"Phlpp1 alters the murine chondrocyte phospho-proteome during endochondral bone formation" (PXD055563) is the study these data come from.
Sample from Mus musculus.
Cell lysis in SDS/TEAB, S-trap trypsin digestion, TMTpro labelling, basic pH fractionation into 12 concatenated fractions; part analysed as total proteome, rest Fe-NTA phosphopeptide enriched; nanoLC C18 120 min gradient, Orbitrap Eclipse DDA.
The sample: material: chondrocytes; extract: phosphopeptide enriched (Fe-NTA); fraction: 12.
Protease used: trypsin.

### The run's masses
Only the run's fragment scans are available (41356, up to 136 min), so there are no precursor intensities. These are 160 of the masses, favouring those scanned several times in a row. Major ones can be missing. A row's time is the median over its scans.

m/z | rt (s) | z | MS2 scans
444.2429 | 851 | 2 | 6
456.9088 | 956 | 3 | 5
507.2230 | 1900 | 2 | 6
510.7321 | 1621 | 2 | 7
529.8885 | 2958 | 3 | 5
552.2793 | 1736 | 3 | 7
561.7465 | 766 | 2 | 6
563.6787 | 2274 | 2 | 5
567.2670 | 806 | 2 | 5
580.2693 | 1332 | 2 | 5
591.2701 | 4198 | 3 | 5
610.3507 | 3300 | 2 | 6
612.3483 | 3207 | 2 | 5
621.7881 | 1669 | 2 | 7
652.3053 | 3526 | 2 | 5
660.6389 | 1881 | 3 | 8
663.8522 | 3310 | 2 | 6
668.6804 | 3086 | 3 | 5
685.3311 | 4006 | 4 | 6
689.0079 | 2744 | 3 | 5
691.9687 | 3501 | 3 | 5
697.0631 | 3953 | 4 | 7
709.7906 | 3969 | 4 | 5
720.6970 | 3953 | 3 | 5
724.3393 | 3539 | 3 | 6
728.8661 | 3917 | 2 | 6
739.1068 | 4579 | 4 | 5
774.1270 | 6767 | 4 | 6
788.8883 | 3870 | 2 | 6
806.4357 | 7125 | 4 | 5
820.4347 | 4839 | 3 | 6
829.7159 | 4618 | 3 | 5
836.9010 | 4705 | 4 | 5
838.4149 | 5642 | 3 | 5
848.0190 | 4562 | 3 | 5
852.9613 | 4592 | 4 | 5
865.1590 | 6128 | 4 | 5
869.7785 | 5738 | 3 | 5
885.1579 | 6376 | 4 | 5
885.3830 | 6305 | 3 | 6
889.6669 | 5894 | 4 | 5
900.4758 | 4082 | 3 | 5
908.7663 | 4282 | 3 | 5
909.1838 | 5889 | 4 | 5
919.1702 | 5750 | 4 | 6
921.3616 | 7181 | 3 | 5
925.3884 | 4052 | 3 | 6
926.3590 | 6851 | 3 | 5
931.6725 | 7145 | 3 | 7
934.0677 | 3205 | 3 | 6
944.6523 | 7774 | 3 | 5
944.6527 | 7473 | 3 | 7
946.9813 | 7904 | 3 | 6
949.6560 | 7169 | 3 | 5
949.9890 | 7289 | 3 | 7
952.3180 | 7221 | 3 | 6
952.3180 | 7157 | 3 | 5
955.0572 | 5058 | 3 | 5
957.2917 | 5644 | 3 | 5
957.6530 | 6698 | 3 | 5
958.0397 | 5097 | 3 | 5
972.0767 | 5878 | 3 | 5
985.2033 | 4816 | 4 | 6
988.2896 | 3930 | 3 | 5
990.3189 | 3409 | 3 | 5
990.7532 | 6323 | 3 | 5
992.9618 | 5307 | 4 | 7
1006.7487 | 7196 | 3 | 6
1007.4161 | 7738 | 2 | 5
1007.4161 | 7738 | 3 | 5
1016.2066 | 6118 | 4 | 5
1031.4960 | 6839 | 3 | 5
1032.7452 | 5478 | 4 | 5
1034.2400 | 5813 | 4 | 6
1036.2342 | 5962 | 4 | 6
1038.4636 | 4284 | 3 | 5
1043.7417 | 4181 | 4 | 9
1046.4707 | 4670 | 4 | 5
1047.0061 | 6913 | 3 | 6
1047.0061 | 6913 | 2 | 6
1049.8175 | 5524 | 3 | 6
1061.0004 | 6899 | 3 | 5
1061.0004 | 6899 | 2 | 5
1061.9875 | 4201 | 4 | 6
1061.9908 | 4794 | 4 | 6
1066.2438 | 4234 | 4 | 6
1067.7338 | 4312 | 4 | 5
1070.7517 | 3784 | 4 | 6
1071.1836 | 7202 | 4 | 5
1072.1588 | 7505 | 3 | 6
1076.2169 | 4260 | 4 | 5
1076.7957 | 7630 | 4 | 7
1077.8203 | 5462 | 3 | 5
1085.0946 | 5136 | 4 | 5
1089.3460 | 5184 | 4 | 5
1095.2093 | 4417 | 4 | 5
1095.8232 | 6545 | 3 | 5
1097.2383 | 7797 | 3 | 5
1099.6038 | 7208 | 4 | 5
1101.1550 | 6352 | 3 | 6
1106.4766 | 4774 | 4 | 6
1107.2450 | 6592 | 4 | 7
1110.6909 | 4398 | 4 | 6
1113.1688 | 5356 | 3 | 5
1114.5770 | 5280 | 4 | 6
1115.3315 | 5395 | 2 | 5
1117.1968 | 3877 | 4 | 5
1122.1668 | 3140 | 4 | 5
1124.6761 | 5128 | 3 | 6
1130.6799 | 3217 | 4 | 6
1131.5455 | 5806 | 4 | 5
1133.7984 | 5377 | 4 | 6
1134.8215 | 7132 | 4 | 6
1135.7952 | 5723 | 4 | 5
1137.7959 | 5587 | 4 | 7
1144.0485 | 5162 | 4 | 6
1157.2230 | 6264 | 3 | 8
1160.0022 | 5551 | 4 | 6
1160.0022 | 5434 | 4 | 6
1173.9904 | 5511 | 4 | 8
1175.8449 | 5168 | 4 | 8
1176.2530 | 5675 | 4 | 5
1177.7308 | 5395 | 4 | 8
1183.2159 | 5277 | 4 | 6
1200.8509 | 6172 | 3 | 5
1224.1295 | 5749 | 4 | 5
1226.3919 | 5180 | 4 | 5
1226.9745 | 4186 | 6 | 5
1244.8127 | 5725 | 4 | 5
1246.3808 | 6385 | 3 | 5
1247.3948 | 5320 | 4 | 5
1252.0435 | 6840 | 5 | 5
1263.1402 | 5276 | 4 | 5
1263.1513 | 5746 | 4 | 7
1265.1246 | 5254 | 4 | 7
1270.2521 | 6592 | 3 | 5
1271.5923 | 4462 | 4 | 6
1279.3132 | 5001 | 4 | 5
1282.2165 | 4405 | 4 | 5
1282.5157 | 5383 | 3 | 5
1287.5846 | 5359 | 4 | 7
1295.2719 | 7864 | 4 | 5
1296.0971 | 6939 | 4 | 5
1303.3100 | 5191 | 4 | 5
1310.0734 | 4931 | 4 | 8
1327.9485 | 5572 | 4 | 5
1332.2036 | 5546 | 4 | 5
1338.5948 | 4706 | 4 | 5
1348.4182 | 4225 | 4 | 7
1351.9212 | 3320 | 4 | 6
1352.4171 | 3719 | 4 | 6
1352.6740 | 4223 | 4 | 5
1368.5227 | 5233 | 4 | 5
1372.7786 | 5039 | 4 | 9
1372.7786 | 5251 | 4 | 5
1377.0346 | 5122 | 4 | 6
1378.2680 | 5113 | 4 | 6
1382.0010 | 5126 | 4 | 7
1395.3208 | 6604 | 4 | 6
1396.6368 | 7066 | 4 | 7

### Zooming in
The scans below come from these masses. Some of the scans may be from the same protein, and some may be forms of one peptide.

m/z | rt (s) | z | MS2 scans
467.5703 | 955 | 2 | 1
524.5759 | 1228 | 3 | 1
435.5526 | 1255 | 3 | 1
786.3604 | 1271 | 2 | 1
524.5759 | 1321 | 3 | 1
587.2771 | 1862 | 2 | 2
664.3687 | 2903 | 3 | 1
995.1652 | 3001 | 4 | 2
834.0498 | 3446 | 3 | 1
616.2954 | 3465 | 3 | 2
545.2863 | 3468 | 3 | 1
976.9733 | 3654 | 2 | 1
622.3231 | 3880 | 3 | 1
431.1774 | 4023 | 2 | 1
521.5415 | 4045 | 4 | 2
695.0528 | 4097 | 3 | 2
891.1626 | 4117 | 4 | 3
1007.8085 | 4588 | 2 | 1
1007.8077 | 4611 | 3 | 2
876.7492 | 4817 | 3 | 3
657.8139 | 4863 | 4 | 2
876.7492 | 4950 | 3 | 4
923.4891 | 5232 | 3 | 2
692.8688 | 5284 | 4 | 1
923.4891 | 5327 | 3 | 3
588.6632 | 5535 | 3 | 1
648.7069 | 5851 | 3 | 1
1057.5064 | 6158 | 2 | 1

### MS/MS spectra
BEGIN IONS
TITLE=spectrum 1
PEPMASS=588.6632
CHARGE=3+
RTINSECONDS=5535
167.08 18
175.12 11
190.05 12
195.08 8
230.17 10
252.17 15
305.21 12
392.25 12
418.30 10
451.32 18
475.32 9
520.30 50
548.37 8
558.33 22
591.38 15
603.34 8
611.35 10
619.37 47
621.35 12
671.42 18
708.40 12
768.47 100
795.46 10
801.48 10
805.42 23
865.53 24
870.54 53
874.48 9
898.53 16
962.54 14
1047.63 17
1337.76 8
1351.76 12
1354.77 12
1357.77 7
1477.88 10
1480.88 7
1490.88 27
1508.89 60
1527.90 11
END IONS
Assignments: y1 +R = 175.12; y5 = 558.33; y6 +L = 671.42; y7 +P = 768.47; y8 +P = 865.53; b1 +[TMTpro]-S = 392.25; b2 +Q = 520.30; b3 +V = 619.37; y10-H3PO4 = 1047.63; b5-H3PO4 = 801.48; b6-H3PO4 = 898.53; a3 = 591.38; cleaved tag = 305.21
Interpretation: [TMTpro]-SQVIS[Phospho]PPLAQAIR - secure, 99%

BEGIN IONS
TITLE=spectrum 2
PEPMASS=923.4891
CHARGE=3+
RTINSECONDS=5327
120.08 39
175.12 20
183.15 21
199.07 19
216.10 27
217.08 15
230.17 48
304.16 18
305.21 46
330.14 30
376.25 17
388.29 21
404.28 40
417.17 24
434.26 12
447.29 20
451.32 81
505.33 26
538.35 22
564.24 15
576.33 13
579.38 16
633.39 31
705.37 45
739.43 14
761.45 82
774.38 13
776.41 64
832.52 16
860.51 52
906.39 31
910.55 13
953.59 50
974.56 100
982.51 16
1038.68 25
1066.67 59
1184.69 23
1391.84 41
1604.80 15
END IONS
Assignments: y1 +K[TMTpro] = 451.32; y2 +S = 538.35; y4 +SN = 739.43; y6 +DQ = 982.51; b3 +[TMTpro]-K[TMTpro]ES = 953.59; b4 +L = 1066.67; b7 +PLD = 1391.84; y12-H3PO4 = 1604.80; a4 = 1038.68; QSN internal = 330.14; QSNS internal = 417.17; cleaved tag = 305.21
Interpretation: [TMTpro]-K[TMTpro]ESLPLDLS[Phospho]DDQSNSK[TMTpro] - probable, 90%

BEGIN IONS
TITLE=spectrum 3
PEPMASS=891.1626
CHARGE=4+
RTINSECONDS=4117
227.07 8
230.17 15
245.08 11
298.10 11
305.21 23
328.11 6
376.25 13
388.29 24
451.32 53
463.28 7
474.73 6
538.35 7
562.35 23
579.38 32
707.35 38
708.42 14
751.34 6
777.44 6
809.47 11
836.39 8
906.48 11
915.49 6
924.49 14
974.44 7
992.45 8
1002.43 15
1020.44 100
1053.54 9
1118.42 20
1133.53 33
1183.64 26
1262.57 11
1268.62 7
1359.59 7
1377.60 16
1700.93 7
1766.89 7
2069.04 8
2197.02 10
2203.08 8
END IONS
Assignments: y1 +K[TMTpro] = 451.32; y2 +S = 538.35; b7 = 1133.53; b8 +E = 1262.57; b14(2+) = 974.44; cleaved tag = 305.21
Interpretation: [TMTpro]-QPGS[Phospho]HLEEADEELQGDQSM[Oxidation]EDRAASK[TMTpro] - uncertain, 60%

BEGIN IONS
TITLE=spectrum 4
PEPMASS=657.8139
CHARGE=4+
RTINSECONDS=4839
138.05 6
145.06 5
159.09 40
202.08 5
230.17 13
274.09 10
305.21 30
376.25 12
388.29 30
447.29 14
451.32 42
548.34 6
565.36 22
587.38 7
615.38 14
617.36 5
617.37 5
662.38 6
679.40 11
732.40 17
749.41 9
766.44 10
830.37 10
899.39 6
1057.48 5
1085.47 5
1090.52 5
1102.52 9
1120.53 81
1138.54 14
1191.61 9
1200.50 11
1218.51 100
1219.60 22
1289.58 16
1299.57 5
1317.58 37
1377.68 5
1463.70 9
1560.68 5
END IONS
Assignments: y1 +K[TMTpro] = 451.32; y2 +N = 565.36; y3 +N = 679.40; y4 +S = 766.44; b4 = 830.37; b7 +SWD = 1218.51; b8 +V = 1317.58; b10 +WG = 1560.68; y2-NH3 = 548.34; y3-NH3 = 662.38; y4-NH3 = 749.41; b3-H3PO4 = 617.37; b4-H3PO4 = 732.40; b5-H2O = 899.39; b6-H2O = 1085.47; b7-H3PO4 = 1120.53; b7-H2O = 1200.50; b8-H3PO4 = 1219.60; b8-H2O = 1299.57; a8 = 1289.58; GS internal = 145.06; SN internal = 202.08; immonium W = 159.09; cleaved tag = 305.21
Interpretation: [TMTpro]-RS[Phospho]SDSWDVWGSGSASNNK[TMTpro] - probable, 85% or [TMTpro]-RSS[Phospho]DSWDVWGSGSASNNK[TMTpro] - outside chance, 15%
Localization is not certain.

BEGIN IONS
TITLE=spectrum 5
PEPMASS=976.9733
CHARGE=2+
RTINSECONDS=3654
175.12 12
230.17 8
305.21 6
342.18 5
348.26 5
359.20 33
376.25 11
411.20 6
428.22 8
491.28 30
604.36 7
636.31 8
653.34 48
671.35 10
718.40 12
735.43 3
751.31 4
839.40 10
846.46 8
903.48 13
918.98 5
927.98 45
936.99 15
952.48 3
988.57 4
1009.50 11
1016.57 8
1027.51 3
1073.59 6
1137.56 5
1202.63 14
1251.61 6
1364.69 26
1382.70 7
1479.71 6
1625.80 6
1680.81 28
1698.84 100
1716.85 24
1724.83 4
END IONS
Assignments: y1 +R = 175.12; y3 +PS = 359.20; y6 +PQS[Phospho] = 751.31; b1 +[TMTpro]-A = 376.25; b2 +D = 491.28; b3 +L = 604.36; b4 +N = 718.40; b5 +Q = 846.46; b6 +G = 903.48; b7 +I = 1016.57; b8 +G = 1073.59; b9 +E = 1202.63; y3-NH3 = 342.18; y4-H3PO4 = 428.22; y6-H3PO4 = 653.34; y8-H3PO4 = 839.40; y9-H3PO4 = 952.48; y10-H3PO4 = 1009.50; y11-H3PO4 = 1137.56; y12-H3PO4 = 1251.61; y13-H3PO4 = 1364.69; y14-H3PO4 = 1479.71; a1 = 348.26; a7 = 988.57; prec-H3PO4(2+) = 927.98; cleaved tag = 305.21
Interpretation: [TMTpro]-ADLNQGIGEPQS[Phospho]PSR - secure, 99%

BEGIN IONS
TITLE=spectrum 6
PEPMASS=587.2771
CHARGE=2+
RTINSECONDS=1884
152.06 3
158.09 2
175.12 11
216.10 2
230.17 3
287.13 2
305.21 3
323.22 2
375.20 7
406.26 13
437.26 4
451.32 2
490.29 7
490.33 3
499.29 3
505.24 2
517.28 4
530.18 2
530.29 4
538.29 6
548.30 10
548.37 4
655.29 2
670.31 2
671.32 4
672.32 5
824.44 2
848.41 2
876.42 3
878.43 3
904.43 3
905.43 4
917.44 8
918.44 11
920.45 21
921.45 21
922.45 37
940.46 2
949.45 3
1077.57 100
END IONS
Assignments: y1 +R = 175.12; y3 +AE = 375.20; b1 +[TMTpro]-T = 406.26; b3 +PS[Phospho] = 670.31; y1-NH3 = 158.09; y2-NH3 = 287.13; prec-H3PO4(2+) = 538.29; cleaved tag = 305.21
Interpretation: [TMTpro]-TPS[Phospho]EAER - favoured, 80% or [TMTpro]-T[Phospho]PSEAER - outside chance, 10%
Localization is not certain.

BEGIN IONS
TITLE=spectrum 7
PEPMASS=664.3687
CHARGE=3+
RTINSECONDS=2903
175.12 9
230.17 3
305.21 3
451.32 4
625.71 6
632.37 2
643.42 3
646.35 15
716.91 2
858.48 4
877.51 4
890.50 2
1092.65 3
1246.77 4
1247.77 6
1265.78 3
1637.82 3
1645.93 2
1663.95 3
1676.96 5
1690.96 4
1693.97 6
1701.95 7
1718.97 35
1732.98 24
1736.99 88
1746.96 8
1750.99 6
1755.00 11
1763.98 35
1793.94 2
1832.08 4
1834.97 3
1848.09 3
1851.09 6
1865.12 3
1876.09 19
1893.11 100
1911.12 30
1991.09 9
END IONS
Assignments: y1 +R = 175.12; y5 = 646.35; y10-H3PO4(2+) = 716.91; b3-H3PO4 = 643.42; b6-H3PO4 = 1247.77; prec = 1991.09; cleaved tag = 305.21
Interpretation: [TMTpro]-RLS[Phospho]GK[TMTpro]DTEQIR - probable, 90%

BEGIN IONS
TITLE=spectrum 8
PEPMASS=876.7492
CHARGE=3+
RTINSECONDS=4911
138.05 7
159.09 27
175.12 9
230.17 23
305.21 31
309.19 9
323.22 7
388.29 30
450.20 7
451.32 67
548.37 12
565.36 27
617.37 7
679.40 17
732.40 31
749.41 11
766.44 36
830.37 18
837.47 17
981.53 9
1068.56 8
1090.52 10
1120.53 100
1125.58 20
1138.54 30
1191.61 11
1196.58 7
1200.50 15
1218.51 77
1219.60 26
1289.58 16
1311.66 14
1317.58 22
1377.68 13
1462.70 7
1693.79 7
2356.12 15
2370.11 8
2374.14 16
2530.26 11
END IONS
The same neutral mass as scan 4, in a different charge state. Shared peaks include that scan's b4, b7, b8, y1, y2, y3 and y4.
Assignments: y1 +K[TMTpro] = 451.32; y2 +N = 565.36; y3 +N = 679.40; y4 +S = 766.44; y5 +A = 837.47; y7 +GS = 981.53; y8 +S = 1068.56; y9 +G = 1125.58; y10 +W = 1311.66; b4 = 830.37; b7 +SWD = 1218.51; b8 +V = 1317.58; y4-NH3 = 749.41; b3-H3PO4 = 617.37; b3-H3PO4(2+) = 309.19; b4-H3PO4 = 732.40; b5-H2O(2+) = 450.20; b7-H3PO4 = 1120.53; b7-H2O = 1200.50; b8-H3PO4 = 1219.60; b10-H3PO4 = 1462.70; b13-H3PO4 = 1693.79; a8 = 1289.58; immonium W = 159.09; cleaved tag = 305.21
Interpretation: [TMTpro]-RS[Phospho]SDSWDVWGSGSASNNK[TMTpro] - uncertain, 60% or [TMTpro]-RSS[Phospho]DSWDVWGSGSASNNK[TMTpro] - outside chance, 35%
Localization is not certain.

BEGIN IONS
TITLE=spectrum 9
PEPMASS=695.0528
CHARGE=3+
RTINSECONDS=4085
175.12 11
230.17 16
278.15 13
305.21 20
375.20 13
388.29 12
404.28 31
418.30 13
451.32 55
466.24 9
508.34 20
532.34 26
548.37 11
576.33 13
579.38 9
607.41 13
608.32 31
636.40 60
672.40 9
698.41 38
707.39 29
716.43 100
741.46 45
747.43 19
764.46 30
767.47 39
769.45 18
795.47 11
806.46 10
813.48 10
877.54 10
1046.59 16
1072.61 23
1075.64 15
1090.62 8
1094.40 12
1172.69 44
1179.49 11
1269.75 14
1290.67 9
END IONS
Assignments: y1 +K[TMTpro] = 451.32; y2 +Q = 579.38; y3 +G = 636.40; y4 +Q = 764.46; y5 +I = 877.54; y7 +PT = 1075.64; y8 +P = 1172.69; y9 +P = 1269.75; b1 +[TMTpro]-V = 404.28; b2 +Q = 532.34; y4-NH3 = 747.43; b4-H3PO4 = 716.43; b5-H3PO4 = 813.48; cleaved tag = 305.21
Interpretation: [TMTpro]-VQTT[Phospho]PPPTIQGQK[TMTpro] - favoured, 75% or [TMTpro]-VQT[Phospho]TPPPTIQGQK[TMTpro] - outside chance, 25%
Localization is not certain.

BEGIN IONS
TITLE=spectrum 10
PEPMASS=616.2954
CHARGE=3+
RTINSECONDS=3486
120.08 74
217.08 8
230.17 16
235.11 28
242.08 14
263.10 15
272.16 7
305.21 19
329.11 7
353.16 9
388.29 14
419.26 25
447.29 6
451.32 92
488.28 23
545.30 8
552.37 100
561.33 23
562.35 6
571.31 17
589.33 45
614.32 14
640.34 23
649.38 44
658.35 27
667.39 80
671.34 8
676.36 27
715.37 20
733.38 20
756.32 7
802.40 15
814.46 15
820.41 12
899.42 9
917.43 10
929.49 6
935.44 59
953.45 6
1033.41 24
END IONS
Assignments: y1 +K[TMTpro] = 451.32; y2 +T = 552.37; y3 +D = 667.39; y4 +F = 814.46; y5 +D = 929.49; b1 +[TMTpro]-N = 419.26; b7 = 1033.41; y3-H2O = 649.38; b2-H3PO4 = 488.28; b3-H3PO4 = 589.33; b4-H3PO4 = 676.36; b4-H2O = 756.32; b5-H3PO4 = 733.38; b6-H3PO4 = 820.41; b7-H3PO4 = 935.44; DT internal = 217.08; DF-CO internal = 235.11; DF internal = 263.10; immonium F = 120.08; cleaved tag = 305.21
Interpretation: [TMTpro]-NS[Phospho]TSGSDFDTK[TMTpro] - probable, 90% or [TMTpro]-NST[Phospho]SGSDFDTK[TMTpro] - outside chance, 5%
Localization is not certain.

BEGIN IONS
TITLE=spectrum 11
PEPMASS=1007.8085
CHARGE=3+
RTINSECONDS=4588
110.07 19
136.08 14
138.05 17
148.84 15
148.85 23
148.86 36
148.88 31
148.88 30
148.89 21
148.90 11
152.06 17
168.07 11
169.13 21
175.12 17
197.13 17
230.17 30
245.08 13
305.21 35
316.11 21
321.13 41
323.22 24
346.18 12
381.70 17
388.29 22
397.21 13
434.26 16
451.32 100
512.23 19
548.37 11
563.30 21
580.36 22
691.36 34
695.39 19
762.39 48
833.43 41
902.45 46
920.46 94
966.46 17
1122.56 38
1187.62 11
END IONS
Assignments: y1 +K[TMTpro] = 451.32; y2 +E = 580.36; y3 +D = 695.39; b1 +[TMTpro]-E = 434.26; b2 +E = 563.30; b3 +Q = 691.36; b4 +A = 762.39; b5 +A = 833.43; b6 +S = 920.46; b9 +PVA = 1187.62; y6-H3PO4 = 966.46; y8-H3PO4 = 1122.56; b6-H2O = 902.45; PV-CO internal = 169.13; PV internal = 197.13; ED internal = 245.08; AED internal = 316.11; PVAE internal = 397.21; PVAED internal = 512.23; cleaved tag = 305.21
Interpretation: [TMTpro]-EEQAASPVAEDVGDVGVSS[Phospho]DDEK[TMTpro] - uncertain, 55% or [TMTpro]-EEQAASPVAEDVGDVGVS[Phospho]SDDEK[TMTpro] - uncertain, 40%
Localization is not certain.

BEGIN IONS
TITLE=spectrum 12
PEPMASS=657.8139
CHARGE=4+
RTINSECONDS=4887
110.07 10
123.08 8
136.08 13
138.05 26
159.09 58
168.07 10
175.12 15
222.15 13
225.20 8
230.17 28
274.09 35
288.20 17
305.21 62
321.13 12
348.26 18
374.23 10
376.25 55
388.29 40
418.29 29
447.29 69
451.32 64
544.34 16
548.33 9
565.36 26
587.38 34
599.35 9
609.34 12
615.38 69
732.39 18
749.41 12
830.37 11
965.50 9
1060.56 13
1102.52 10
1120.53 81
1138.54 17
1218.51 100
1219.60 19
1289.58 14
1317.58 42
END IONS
Assignments: y1 +K[TMTpro] = 451.32; y2 +N = 565.36; b4 = 830.37; b7 +SWD = 1218.51; b8 +V = 1317.58; y2-NH3 = 548.33; y4-NH3 = 749.41; b4-H3PO4 = 732.39; b7-H3PO4 = 1120.53; b8-H3PO4 = 1219.60; a8 = 1289.58; immonium W = 159.09; cleaved tag = 305.21
Interpretation: [TMTpro]-RS[Phospho]SDSWDVWGSGSASNNK[TMTpro] - uncertain, 45% or [TMTpro]-RSS[Phospho]DSWDVWGSGSASNNK[TMTpro] - outside chance, 30% or [TMTpro]-RSSDS[Phospho]WDVWGSGSASNNK[TMTpro] - outside chance, 10%
Localization is not certain.

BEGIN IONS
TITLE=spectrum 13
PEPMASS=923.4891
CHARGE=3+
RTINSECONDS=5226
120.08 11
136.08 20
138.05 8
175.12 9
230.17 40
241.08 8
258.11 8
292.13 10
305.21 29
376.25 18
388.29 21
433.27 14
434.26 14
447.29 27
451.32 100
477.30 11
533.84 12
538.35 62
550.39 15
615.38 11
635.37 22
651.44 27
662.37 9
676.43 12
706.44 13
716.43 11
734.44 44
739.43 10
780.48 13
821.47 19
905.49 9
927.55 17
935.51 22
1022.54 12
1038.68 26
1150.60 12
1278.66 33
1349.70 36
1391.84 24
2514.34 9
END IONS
The same precursor as scan 2, but 2 min earlier. The peaks in common include scan 2's b7, y1, y2 and y4.
Assignments: y1 +K[TMTpro] = 451.32; y2 +S = 538.35; y4 +SN = 739.43; b3(2+) +[TMTpro]-K[TMTpro]ES = 477.30; b4(2+) +L = 533.84; b7 +PLD = 1391.84; y3-NH3 = 635.37; cleaved tag = 305.21
Interpretation: [TMTpro]-K[TMTpro]ESLPLDLS[Phospho]DDQSNSK[TMTpro] - probable, 85%
Probably co-isolated: [TMTpro]-QTTVSNSQQAYQEAFEISK[TMTpro]/3 at m/z 923.15, with y3 = 651.44; b4 = 734.44; y4 = 780.48; b5 = 821.47; y5 = 927.55; b6 = 935.51; b7 = 1022.54; b8 = 1150.60; b9 = 1278.66; b10 = 1349.70

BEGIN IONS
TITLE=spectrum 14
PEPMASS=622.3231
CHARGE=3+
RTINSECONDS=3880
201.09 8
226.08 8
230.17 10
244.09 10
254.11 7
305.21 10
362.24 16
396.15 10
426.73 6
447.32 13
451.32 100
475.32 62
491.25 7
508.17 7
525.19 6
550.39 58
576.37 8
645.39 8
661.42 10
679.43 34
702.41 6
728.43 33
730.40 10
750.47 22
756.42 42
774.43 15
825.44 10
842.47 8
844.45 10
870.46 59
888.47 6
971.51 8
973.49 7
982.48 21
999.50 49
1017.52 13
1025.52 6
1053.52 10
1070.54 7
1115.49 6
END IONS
Assignments: y1 +K[TMTpro] = 451.32; y2 +V = 550.39; y3 +E = 679.43; y4 +A = 750.47; b1 +[TMTpro]-G = 362.24; b2 +I = 475.32; b3 +T = 576.37; b7 = 1115.49; y3-H2O = 661.42; b4-H3PO4 = 645.39; b5-H3PO4 = 774.43; b6-H3PO4 = 888.47; b7-H3PO4 = 1017.52; a2 = 447.32; EA internal = 201.09; EN-H2O internal = 226.08; EN internal = 244.09; cleaved tag = 305.21
Interpretation: [TMTpro]-GITS[Phospho]ENEAEVK[TMTpro] - secure, 98%

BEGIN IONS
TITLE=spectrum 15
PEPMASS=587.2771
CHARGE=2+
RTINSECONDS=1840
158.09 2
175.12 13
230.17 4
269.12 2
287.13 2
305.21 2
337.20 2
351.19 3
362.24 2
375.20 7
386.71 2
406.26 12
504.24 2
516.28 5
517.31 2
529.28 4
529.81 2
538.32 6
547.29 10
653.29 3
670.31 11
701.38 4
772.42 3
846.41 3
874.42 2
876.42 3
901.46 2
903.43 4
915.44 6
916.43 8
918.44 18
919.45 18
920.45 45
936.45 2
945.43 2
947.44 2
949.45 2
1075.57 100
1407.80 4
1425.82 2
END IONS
Assignments: y1 +R = 175.12; y3 +AE = 375.20; y4 +E = 504.24; b1 +[TMTpro]-T = 406.26; b3 +PS[Phospho] = 670.31; y1-NH3 = 158.09; y2-NH3 = 287.13; b4-H3PO4 = 701.38; b5-H3PO4 = 772.42; b6-H3PO4 = 901.46; cleaved tag = 305.21
Interpretation: [TMTpro]-TPS[Phospho]EAER - uncertain, 60% or [TMTpro]-T[Phospho]PSEAER - outside chance, 35%
Localization is not certain.

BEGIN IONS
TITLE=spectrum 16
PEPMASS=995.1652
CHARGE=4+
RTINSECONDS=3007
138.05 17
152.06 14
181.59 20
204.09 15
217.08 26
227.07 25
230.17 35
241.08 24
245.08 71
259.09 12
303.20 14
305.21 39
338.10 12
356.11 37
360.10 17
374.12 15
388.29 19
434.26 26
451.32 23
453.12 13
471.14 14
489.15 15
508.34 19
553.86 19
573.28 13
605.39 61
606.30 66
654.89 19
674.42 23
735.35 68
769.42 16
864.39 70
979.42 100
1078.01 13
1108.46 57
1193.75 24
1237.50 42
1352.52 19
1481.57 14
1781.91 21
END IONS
Assignments: y1 +K[TMTpro] = 451.32; y2 +G = 508.34; y3 +P = 605.39; y3(2+) = 303.20; b1 +[TMTpro]-E = 434.26; b3 +GD = 606.30; b4 +E = 735.35; b5 +E = 864.39; b6 +D = 979.42; b7 +E = 1108.46; b8 +E = 1237.50; b9 +D = 1352.52; b10 +E = 1481.57; y4-H3PO4 = 674.42; y5-H3PO4(2+) = 553.86; y6-H3PO4 = 1193.75; y7-H3PO4(2+) = 654.89; y9-H3PO4(2+) = 769.42; y11-H3PO4 = 1781.91; y14-H3PO4(2+) = 1078.01; DE-CO internal = 217.08; DE-H2O internal = 227.07; EE-H2O internal = 241.08; DE internal = 245.08; EE internal = 259.09; DEE-H2O internal = 356.11; DED internal = 360.10; DEE internal = 374.12; DEED internal = 489.15; cleaved tag = 305.21
Interpretation: [TMTpro]-EGDEEDEEDEDEDEEDENDDSK[TMTpro]S[Phospho]PGK[TMTpro] - secure, 99%

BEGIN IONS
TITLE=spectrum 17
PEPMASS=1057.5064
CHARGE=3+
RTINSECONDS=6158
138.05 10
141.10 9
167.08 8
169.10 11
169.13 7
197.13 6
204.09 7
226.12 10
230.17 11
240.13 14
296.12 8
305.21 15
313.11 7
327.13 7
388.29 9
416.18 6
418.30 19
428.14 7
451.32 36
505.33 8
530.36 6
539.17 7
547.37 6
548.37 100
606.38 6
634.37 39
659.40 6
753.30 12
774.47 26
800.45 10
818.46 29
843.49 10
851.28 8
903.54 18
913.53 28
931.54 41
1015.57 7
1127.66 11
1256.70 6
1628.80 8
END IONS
Assignments: y1 +K[TMTpro] = 451.32; y2 +P = 548.37; y4 +PE = 774.47; b1 +[TMTpro]-L = 418.30; b2 +S = 505.33; b3 +E = 634.37; b5 +PS = 818.46; b6 +L = 931.54; b8 +PV = 1127.66; b9 +E = 1256.70; y2-H2O = 530.36; y3-H2O = 659.40; y5-H3PO4 = 843.49; y7-H3PO4 = 1015.57; b5-H2O = 800.45; b6-H2O = 913.53; a3 = 606.38; a6 = 903.54; PV-CO internal = 169.13; PV internal = 197.13; cleaved tag = 305.21
Interpretation: [TMTpro]-LSEPSLPVEDS[Phospho]QDLYTAS[Phospho]PEPK[TMTpro] - uncertain, 60% or [TMTpro]-LSEPSLPVEDSQDLY[Phospho]TAS[Phospho]PEPK[TMTpro] - outside chance, 35%
Localization is not certain.

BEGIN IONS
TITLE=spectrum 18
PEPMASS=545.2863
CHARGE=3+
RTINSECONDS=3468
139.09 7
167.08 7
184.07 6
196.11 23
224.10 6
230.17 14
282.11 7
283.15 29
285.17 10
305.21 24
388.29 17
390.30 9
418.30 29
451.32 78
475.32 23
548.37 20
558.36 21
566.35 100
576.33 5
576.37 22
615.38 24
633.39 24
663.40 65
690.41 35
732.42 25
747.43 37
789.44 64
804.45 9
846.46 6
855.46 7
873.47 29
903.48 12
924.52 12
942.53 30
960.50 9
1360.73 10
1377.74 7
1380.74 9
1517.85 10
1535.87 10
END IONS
Assignments: y1 +K[TMTpro] = 451.32; y2 +D = 566.35; y3 +P = 663.40; b1 +[TMTpro]-L = 418.30; b2 +G = 475.32; b3 +T = 576.37; b4 +G = 633.39; b5 +G = 690.41; b6 +G = 747.43; b7 +G = 804.45; y4-H3PO4 = 732.42; y5-H3PO4 = 789.44; y6-H3PO4 = 846.46; y7-H3PO4 = 903.48; y8-H3PO4 = 960.50; b3-H2O = 558.36; b4-H2O = 615.38; b8-H3PO4 = 873.47; a1 = 390.30; a3 = 548.37; cleaved tag = 305.21
Interpretation: [TMTpro]-LGTGGGGS[Phospho]PDK[TMTpro] - secure, 99%

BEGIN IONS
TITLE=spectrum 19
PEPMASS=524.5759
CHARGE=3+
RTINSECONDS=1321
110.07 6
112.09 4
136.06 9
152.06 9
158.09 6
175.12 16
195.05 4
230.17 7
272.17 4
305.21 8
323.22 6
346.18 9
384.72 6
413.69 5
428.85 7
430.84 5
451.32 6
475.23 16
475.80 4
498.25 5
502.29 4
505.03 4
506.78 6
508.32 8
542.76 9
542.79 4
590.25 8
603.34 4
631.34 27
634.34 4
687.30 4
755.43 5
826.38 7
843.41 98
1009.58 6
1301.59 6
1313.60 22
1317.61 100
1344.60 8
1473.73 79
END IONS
Assignments: y1 +R = 175.12; y4 +GGG = 346.18; y5 +E = 475.23; y6 +D = 590.25; y8 +PR = 843.41; y1-NH3 = 158.09; y8-NH3(2+) = 413.69; b3-H3PO4 = 502.29; b4-H3PO4 = 631.34; immonium R-NH3 = 112.09; cleaved tag = 305.21
Interpretation: [TMTpro]-AGS[Phospho]EPRDEGGGR - secure, 99%

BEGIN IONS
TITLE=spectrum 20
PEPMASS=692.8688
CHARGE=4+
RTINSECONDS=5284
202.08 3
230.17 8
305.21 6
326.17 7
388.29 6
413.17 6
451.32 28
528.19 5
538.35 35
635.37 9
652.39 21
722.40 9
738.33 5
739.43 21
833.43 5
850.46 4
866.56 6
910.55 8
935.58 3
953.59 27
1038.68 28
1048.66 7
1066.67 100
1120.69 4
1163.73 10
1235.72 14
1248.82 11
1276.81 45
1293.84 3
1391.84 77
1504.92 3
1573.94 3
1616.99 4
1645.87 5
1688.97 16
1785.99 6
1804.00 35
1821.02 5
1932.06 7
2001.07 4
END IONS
Same neutral mass as scan 2, at another charge. Recurring here: scan 2's b3, b4, b7, y1, y2 and y4.
Assignments: y1 +K[TMTpro] = 451.32; y2 +S = 538.35; y3 +N = 652.39; y4 +S = 739.43; b2 +[TMTpro]-K[TMTpro]E = 866.56; b3 +S = 953.59; b4 +L = 1066.67; b5 +P = 1163.73; b6 +L = 1276.81; b7 +D = 1391.84; b8 +L = 1504.92; y3-NH3 = 635.37; y4-NH3 = 722.40; y5-NH3 = 850.46; b3-H2O = 935.58; b4-H2O = 1048.66; b9-H3PO4 = 1573.94; b10-H3PO4 = 1688.97; b11-H3PO4 = 1804.00; b12-H3PO4 = 1932.06; a4 = 1038.68; a6 = 1248.82; SN internal = 202.08; PLD internal = 326.17; cleaved tag = 305.21
Interpretation: [TMTpro]-K[TMTpro]ESLPLDLS[Phospho]DDQSNSK[TMTpro] - secure, 99%

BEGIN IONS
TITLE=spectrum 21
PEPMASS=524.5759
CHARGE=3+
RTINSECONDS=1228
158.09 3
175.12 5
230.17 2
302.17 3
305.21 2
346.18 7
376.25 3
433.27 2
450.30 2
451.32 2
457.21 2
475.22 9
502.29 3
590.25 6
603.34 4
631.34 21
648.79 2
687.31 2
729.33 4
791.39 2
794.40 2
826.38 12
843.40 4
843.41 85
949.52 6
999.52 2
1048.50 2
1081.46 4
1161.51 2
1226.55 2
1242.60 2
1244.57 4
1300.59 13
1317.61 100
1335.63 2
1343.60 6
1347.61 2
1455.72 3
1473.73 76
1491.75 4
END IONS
The same precursor as scan 19, but 2 min earlier. The peaks in common include that scan's y1, y4, y5, y6 and y8.
Assignments: y1 +R = 175.12; y4 +GGG = 346.18; y5 +E = 475.22; y6 +D = 590.25; y8 +PR = 843.41; b1 +[TMTpro]-A = 376.25; b2 +G = 433.27; b8 = 1226.55; y1-NH3 = 158.09; y5-H2O = 457.21; b3-H3PO4 = 502.29; b4-H3PO4 = 631.34; b7-H3PO4 = 999.52; b10-H3PO4 = 1242.60; cleaved tag = 305.21
Interpretation: [TMTpro]-AGS[Phospho]EPRDEGGGR - secure, 99%

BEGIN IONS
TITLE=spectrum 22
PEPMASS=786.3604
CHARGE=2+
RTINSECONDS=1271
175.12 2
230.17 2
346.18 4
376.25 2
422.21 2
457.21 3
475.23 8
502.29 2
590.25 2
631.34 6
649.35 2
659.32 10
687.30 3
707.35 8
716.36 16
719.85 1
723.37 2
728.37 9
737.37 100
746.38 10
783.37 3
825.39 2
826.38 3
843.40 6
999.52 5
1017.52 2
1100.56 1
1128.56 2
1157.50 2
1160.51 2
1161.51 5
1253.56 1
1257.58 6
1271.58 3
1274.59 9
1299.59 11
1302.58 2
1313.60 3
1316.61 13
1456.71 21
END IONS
The same neutral mass as scan 19, in a different charge state. Shared peaks include scan 19's y1, y4, y5, y6 and y8.
Assignments: y1 +R = 175.12; y4 +GGG = 346.18; y5 +E = 475.23; y6 +D = 590.25; y8 +PR = 843.40; y8(2+) = 422.21; b1 +[TMTpro]-A = 376.25; y5-H2O = 457.21; y8-H2O = 825.39; b3-H3PO4 = 502.29; b4-H3PO4 = 631.34; b7-H3PO4 = 999.52; b8-H3PO4 = 1128.56; prec-H3PO4(2+) = 737.37
Interpretation: [TMTpro]-AGS[Phospho]EPRDEGGGR - secure, 99%

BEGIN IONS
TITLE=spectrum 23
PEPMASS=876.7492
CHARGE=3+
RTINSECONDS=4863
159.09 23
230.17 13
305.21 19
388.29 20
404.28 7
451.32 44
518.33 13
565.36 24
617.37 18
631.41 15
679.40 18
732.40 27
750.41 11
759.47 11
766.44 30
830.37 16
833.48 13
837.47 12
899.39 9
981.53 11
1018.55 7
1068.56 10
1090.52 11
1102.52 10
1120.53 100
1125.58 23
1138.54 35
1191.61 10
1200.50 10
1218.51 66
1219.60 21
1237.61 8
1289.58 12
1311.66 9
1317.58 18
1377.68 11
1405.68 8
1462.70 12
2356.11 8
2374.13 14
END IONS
Same neutral mass as scan 4, in a different charge state and at about the same time. Shared peaks include that scan's b4, b7, b8, y1, y2, y3 and y4.
Assignments: y1 +K[TMTpro] = 451.32; y2 +N = 565.36; y3 +N = 679.40; y4 +S = 766.44; y5 +A = 837.47; y7 +GS = 981.53; y8 +S = 1068.56; y9 +G = 1125.58; y10 +W = 1311.66; b4 = 830.37; b7 +SWD = 1218.51; b8 +V = 1317.58; b3-H3PO4 = 617.37; b4-H3PO4 = 732.40; b5-H2O = 899.39; b7-H3PO4 = 1120.53; b7-H2O = 1200.50; b8-H3PO4 = 1219.60; b9-H3PO4 = 1405.68; b10-H3PO4 = 1462.70; a8 = 1289.58; immonium W = 159.09; cleaved tag = 305.21
Interpretation: [TMTpro]-RS[Phospho]SDSWDVWGSGSASNNK[TMTpro] - uncertain, 50% or [TMTpro]-RSS[Phospho]DSWDVWGSGSASNNK[TMTpro] - outside chance, 35% or [TMTpro]-RSSDS[Phospho]WDVWGSGSASNNK[TMTpro] - outside chance, 15%
Localization is not certain.

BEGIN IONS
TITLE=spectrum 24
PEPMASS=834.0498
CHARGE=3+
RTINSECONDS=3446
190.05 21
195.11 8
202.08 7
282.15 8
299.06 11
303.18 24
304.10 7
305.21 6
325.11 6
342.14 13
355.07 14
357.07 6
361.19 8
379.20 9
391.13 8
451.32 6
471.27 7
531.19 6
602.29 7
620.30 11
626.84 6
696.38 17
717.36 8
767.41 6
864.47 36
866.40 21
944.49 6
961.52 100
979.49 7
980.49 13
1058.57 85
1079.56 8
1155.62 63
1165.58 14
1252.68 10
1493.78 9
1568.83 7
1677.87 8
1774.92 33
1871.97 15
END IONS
Assignments: y4 = 471.27; y6 +PQ = 696.38; y7 +A = 767.41; y8 +P = 864.47; y9 +P = 961.52; y10 +P = 1058.57; y11 +P = 1155.62; y12 +P = 1252.68; y12(2+) = 626.84; y15 +PSG = 1493.78; y17 +PS = 1677.87; y18 +P = 1774.92; y19 +P = 1871.97; b1 +[Acetyl]-M[Oxidation] = 190.05; b2 +N = 304.10; b3 +S = 391.13; y9-NH3 = 944.49; b5-H3PO4 = 531.19; PP internal = 195.11; NS internal = 202.08; PPS internal = 282.15; PPPS internal = 379.20
Interpretation: [Acetyl]-M[Oxidation]NSGT[Phospho]PPPSPSGPPPPPAPQPQAR - probable, 90%

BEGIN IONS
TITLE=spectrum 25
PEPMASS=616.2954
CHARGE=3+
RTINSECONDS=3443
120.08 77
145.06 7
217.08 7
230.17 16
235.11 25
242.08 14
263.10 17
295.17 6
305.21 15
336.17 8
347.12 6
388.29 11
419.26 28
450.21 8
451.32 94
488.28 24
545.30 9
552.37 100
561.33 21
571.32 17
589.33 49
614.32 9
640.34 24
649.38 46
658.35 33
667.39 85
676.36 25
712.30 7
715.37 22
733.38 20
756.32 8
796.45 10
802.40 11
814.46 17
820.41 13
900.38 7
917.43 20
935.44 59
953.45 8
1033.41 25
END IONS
The same precursor as scan 10. Recurring here: that scan's b1, b7, y1, y2, y3 and y4.
Assignments: y1 +K[TMTpro] = 451.32; y2 +T = 552.37; y3 +D = 667.39; y4 +F = 814.46; b1 +[TMTpro]-N = 419.26; b7 = 1033.41; y3-H2O = 649.38; y4-H2O = 796.45; b2-H3PO4 = 488.28; b3-H3PO4 = 589.33; b4-H3PO4 = 676.36; b4-H2O = 756.32; b5-H3PO4 = 733.38; b6-H3PO4 = 820.41; b6-H2O = 900.38; b7-H3PO4 = 935.44; SG internal = 145.06; DT internal = 217.08; DF-CO internal = 235.11; DF internal = 263.10; SGSD internal = 347.12; immonium F = 120.08; cleaved tag = 305.21
Interpretation: [TMTpro]-NS[Phospho]TSGSDFDTK[TMTpro] - probable, 95%

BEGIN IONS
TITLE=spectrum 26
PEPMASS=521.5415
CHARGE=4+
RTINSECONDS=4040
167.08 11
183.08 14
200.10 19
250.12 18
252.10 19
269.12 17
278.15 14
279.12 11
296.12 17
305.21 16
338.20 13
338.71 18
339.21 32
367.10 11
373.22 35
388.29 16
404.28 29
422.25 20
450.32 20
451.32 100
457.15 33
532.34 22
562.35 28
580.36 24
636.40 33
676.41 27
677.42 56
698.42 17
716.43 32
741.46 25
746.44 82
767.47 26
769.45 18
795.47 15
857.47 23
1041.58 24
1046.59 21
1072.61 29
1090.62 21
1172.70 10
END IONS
Assignments: y1 +K[TMTpro] = 451.32; y3 +GQ = 636.40; y8 = 1172.70; b1 +[TMTpro]-V = 404.28; b2 +Q = 532.34; y2-NH3 = 562.35; b4-H3PO4 = 716.43; cleaved tag = 305.21
Interpretation: [TMTpro]-VQTT[Phospho]PPPTIQGQK[TMTpro] - favoured, 75% or [TMTpro]-VQT[Phospho]TPPPTIQGQK[TMTpro] - outside chance, 25%
Localization is not certain.

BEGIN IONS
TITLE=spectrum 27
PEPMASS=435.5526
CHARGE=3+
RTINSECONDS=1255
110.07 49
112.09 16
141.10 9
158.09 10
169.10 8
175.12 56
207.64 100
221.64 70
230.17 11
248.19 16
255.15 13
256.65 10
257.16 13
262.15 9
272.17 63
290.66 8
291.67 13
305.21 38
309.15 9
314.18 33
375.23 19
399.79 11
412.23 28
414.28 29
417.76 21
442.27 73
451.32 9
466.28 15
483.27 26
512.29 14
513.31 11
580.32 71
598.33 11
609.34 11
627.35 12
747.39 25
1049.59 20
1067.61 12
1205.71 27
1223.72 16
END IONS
Assignments: y1 +R = 175.12; y2 +P = 272.17; b1 +[TMTpro]-H = 442.27; b1(2+) = 221.64; b2 +A = 513.31; b2(2+) = 257.16; b3 +N = 627.35; b3(2+) = 314.18; y1-NH3 = 158.09; y2-NH3 = 255.15; y4-H3PO4 = 412.23; y5-H3PO4 = 483.27; y6-H3PO4 = 580.32; y6-H3PO4(2+) = 290.66; b3-H2O = 609.34; a1 = 414.28; PA-CO internal = 141.10; PA internal = 169.10; immonium H = 110.07; immonium R-NH3 = 112.09; cleaved tag = 305.21
Interpretation: [TMTpro]-HANPAAS[Phospho]PR - secure, 99%

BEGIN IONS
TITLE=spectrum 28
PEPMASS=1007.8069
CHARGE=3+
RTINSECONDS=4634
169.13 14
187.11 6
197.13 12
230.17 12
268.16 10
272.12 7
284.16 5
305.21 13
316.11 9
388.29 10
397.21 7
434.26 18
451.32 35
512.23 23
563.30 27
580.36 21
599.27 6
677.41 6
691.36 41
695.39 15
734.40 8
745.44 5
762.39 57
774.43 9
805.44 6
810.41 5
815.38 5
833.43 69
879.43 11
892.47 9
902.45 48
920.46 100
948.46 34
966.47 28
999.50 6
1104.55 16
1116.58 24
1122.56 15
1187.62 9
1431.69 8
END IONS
Assignments: y1 +K[TMTpro] = 451.32; y2 +E = 580.36; y3 +D = 695.39; y4 +D = 810.41; b1 +[TMTpro]-E = 434.26; b2 +E = 563.30; b3 +Q = 691.36; b4 +A = 762.39; b5 +A = 833.43; b6 +S = 920.46; b8 +PV = 1116.58; b9 +A = 1187.62; b11 +ED = 1431.69; y5-H3PO4 = 879.43; y6-H3PO4 = 966.47; y8-H3PO4 = 1122.56; b6-H2O = 902.45; b7-H2O = 999.50; a4 = 734.40; a5 = 805.44; a6 = 892.47; PV-CO internal = 169.13; VS internal = 187.11; PV internal = 197.13; PVA internal = 268.16; DVG internal = 272.12; SPV internal = 284.16; AED internal = 316.11; PVAE internal = 397.21; PVAED internal = 512.23; cleaved tag = 305.21
Interpretation: [TMTpro]-EEQAASPVAEDVGDVGVSS[Phospho]DDEK[TMTpro] - probable, 85% or [TMTpro]-EEQAASPVAEDVGDVGVS[Phospho]SDDEK[TMTpro] - outside chance, 15%
Localization is not certain.

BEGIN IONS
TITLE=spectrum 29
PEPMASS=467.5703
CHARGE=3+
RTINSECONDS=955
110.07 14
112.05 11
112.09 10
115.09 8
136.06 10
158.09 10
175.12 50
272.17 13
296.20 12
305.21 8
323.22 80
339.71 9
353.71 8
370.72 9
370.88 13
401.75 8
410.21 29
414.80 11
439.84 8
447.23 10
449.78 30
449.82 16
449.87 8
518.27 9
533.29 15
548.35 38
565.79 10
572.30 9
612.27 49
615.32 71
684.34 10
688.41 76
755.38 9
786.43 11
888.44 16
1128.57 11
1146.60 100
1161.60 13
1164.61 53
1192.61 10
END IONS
Assignments: y1 +R = 175.12; y2 +P = 272.17; b2 +[TMTpro]-SR = 548.35; b4(2+) +SA = 353.71; y1-NH3 = 158.09; y9-H3PO4 = 755.38; b4-H2O = 688.41; immonium R-NH3 = 112.09; cleaved tag = 305.21
Interpretation: [TMTpro]-SRSAAAS[Phospho]GGPR - outside chance, 35% or [TMTpro]-SRS[Phospho]AAASGGPR - outside chance, 30%
Localization is not certain.

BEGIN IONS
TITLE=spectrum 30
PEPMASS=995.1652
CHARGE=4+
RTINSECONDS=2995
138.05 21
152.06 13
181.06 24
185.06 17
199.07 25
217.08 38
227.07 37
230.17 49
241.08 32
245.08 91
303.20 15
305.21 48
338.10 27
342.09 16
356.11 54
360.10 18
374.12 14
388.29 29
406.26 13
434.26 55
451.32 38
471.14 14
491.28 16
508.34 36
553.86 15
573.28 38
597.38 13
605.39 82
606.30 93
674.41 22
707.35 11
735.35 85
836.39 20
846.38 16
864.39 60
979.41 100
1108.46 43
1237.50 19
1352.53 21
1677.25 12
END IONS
Same precursor as scan 16 and at about the same time. Recurring here: scan 16's b6, b7, b8, b9, y1, y2, y3 and y3(2+).
Assignments: y1 +K[TMTpro] = 451.32; y2 +G = 508.34; y3 +P = 605.39; y3(2+) = 303.20; b1 +[TMTpro]-E = 434.26; b2 +G = 491.28; b3 +D = 606.30; b4 +E = 735.35; b5 +E = 864.39; b6 +D = 979.41; b7 +E = 1108.46; b8 +E = 1237.50; b9 +D = 1352.53; y4-H3PO4 = 674.41; y5-H3PO4(2+) = 553.86; y6-H3PO4(2+) = 597.38; b5-H2O = 846.38; a1 = 406.26; a4 = 707.35; a5 = 836.39; DE-CO internal = 217.08; DE-H2O internal = 227.07; DE internal = 245.08; DED-H2O internal = 342.09; DEE-H2O internal = 356.11; DED internal = 360.10; DEE internal = 374.12; cleaved tag = 305.21
Interpretation: [TMTpro]-EGDEEDEEDEDEDEEDENDDSK[TMTpro]S[Phospho]PGK[TMTpro] - secure, 99%

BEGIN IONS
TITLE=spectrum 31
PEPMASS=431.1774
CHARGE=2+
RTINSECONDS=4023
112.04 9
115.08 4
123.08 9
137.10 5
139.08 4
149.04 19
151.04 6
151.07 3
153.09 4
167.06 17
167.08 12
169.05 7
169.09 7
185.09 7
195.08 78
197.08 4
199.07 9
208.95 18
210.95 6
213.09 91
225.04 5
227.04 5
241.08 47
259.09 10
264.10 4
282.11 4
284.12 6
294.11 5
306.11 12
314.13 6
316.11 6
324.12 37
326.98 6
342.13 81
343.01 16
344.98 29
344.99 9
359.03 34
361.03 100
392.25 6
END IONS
Assignments: no assignments
Interpretation: no confident match

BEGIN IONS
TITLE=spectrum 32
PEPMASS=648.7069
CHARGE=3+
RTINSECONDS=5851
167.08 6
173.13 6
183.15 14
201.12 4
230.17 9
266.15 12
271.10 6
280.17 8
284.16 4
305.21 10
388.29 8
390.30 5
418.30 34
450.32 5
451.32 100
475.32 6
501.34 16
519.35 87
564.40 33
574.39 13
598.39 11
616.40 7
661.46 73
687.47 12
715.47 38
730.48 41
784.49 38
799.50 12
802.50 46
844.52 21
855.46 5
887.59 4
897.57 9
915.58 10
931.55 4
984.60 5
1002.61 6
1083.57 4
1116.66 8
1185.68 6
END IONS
Assignments: y1 +K[TMTpro] = 451.32; y2 +I = 564.40; y3 +P = 661.46; b1 +[TMTpro]-L = 418.30; b2 +T = 519.35; b3 +P = 616.40; b4 +V = 715.47; b5 +S = 802.50; b6 +L = 915.58; b7 +S = 1002.61; b8 +N = 1116.66; y4-H3PO4 = 730.48; y5-H3PO4 = 844.52; y6-H3PO4 = 931.55; b2-H2O = 501.34; b3-H2O = 598.39; b5-H2O = 784.49; b6-H2O = 897.57; b7-H2O = 984.60; b9-H3PO4 = 1185.68; a1 = 390.30; a4 = 687.47; a6 = 887.59; SL-CO internal = 173.13; SL internal = 201.12; PVS-H2O internal = 266.15; PVS internal = 284.16; cleaved tag = 305.21
Interpretation: [TMTpro]-LTPVSLSNS[Phospho]PIK[TMTpro] - secure, 99%

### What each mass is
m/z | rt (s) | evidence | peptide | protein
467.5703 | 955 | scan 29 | [TMTpro]-SRSAAAS[Phospho]GGPR (only a guess) | Numbl, if the peptide is right
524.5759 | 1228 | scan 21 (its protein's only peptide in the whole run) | [TMTpro]-AGS[Phospho]EPRDEGGGR | Cxxc1 (rests on one peptide)
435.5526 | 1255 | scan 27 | [TMTpro]-HANPAAS[Phospho]PR | Clspn
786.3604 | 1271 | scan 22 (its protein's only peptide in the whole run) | [TMTpro]-AGS[Phospho]EPRDEGGGR | Cxxc1 (rests on one peptide)
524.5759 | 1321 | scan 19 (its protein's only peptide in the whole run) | [TMTpro]-AGS[Phospho]EPRDEGGGR | Cxxc1 (rests on one peptide)
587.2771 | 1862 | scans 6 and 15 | [TMTpro]-TPS[Phospho]EAER (site uncertain) | Numbl
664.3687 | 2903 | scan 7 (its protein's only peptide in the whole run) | [TMTpro]-RLS[Phospho]GK[TMTpro]DTEQIR | Sufu (rests on one peptide)
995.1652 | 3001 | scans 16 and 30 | [TMTpro]-EGDEEDEEDEDEDEEDENDDSK[TMTpro]S[Phospho]PGK[TMTpro] | Atrx
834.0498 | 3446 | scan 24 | [Acetyl]-M[Oxidation]NSGT[Phospho]PPPSPSGPPPPPAPQPQAR | Wfs1
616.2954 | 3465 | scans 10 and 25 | [TMTpro]-NS[Phospho]TSGSDFDTK[TMTpro] | Atrx
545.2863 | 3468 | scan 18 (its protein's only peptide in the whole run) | [TMTpro]-LGTGGGGS[Phospho]PDK[TMTpro] | Stub1 (rests on one peptide)
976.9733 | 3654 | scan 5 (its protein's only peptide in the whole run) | [TMTpro]-ADLNQGIGEPQS[Phospho]PSR | Efhd2 (rests on one peptide)
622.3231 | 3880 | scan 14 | [TMTpro]-GITS[Phospho]ENEAEVK[TMTpro] | Wfs1
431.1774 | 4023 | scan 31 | no label | -
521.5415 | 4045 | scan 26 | [TMTpro]-VQTT[Phospho]PPPTIQGQK[TMTpro] (site uncertain) | Aak1
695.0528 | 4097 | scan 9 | [TMTpro]-VQTT[Phospho]PPPTIQGQK[TMTpro] (site uncertain) | Aak1
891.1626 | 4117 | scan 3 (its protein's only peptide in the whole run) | [TMTpro]-QPGS[Phospho]HLEEADEELQGDQSM[Oxidation]EDRAASK[TMTpro] (uncertain) | Hdac9, if the peptide is right (rests on one peptide)
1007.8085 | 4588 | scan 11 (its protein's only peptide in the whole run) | [TMTpro]-EEQAASPVAEDVGDVGVSS[Phospho]DDEK[TMTpro] (site uncertain) | Lpin2 (rests on one peptide)
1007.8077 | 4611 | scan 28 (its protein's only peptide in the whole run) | [TMTpro]-EEQAASPVAEDVGDVGVSS[Phospho]DDEK[TMTpro] (site uncertain) | Lpin2 (rests on one peptide)
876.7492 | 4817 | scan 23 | [TMTpro]-RS[Phospho]SDSWDVWGSGSASNNK[TMTpro] (site uncertain) | Arfgap1
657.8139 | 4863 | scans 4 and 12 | [TMTpro]-RS[Phospho]SDSWDVWGSGSASNNK[TMTpro] (site uncertain) | Arfgap1
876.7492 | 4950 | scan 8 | [TMTpro]-RS[Phospho]SDSWDVWGSGSASNNK[TMTpro] (site uncertain) | Arfgap1
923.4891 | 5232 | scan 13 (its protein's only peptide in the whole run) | [TMTpro]-K[TMTpro]ESLPLDLS[Phospho]DDQSNSK[TMTpro] | Nvl (rests on one peptide)
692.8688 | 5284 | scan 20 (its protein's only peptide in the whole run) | [TMTpro]-K[TMTpro]ESLPLDLS[Phospho]DDQSNSK[TMTpro] | Nvl (rests on one peptide)
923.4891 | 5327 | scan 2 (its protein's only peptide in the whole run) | [TMTpro]-K[TMTpro]ESLPLDLS[Phospho]DDQSNSK[TMTpro] | Nvl (rests on one peptide)
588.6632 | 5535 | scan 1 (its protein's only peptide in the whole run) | [TMTpro]-SQVIS[Phospho]PPLAQAIR | Tmpo (rests on one peptide)
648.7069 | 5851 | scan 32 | [TMTpro]-LTPVSLSNS[Phospho]PIK[TMTpro] | Atrx
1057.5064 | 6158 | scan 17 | [TMTpro]-LSEPSLPVEDS[Phospho]QDLYTAS[Phospho]PEPK[TMTpro] (site uncertain) | Clspn

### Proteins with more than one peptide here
- Scans 10, 16, 25, 30 and 32: 3 peptides of Transcriptional regulator ATRX (Atrx, Q61687). These scans cover residues 582-593, 765-775 and 1435-1460 of its 2476 residues.
- Scans 14 and 24: 2 peptides of Wolframin (Wfs1, P56695). These scans cover residues 1-24 and 155-165 of its 890 residues.
- Scans 17 and 27: 2 peptides of Claspin (Clspn, Q80YR7). These scans cover residues 545-553 and 806-827 of its 1315 residues.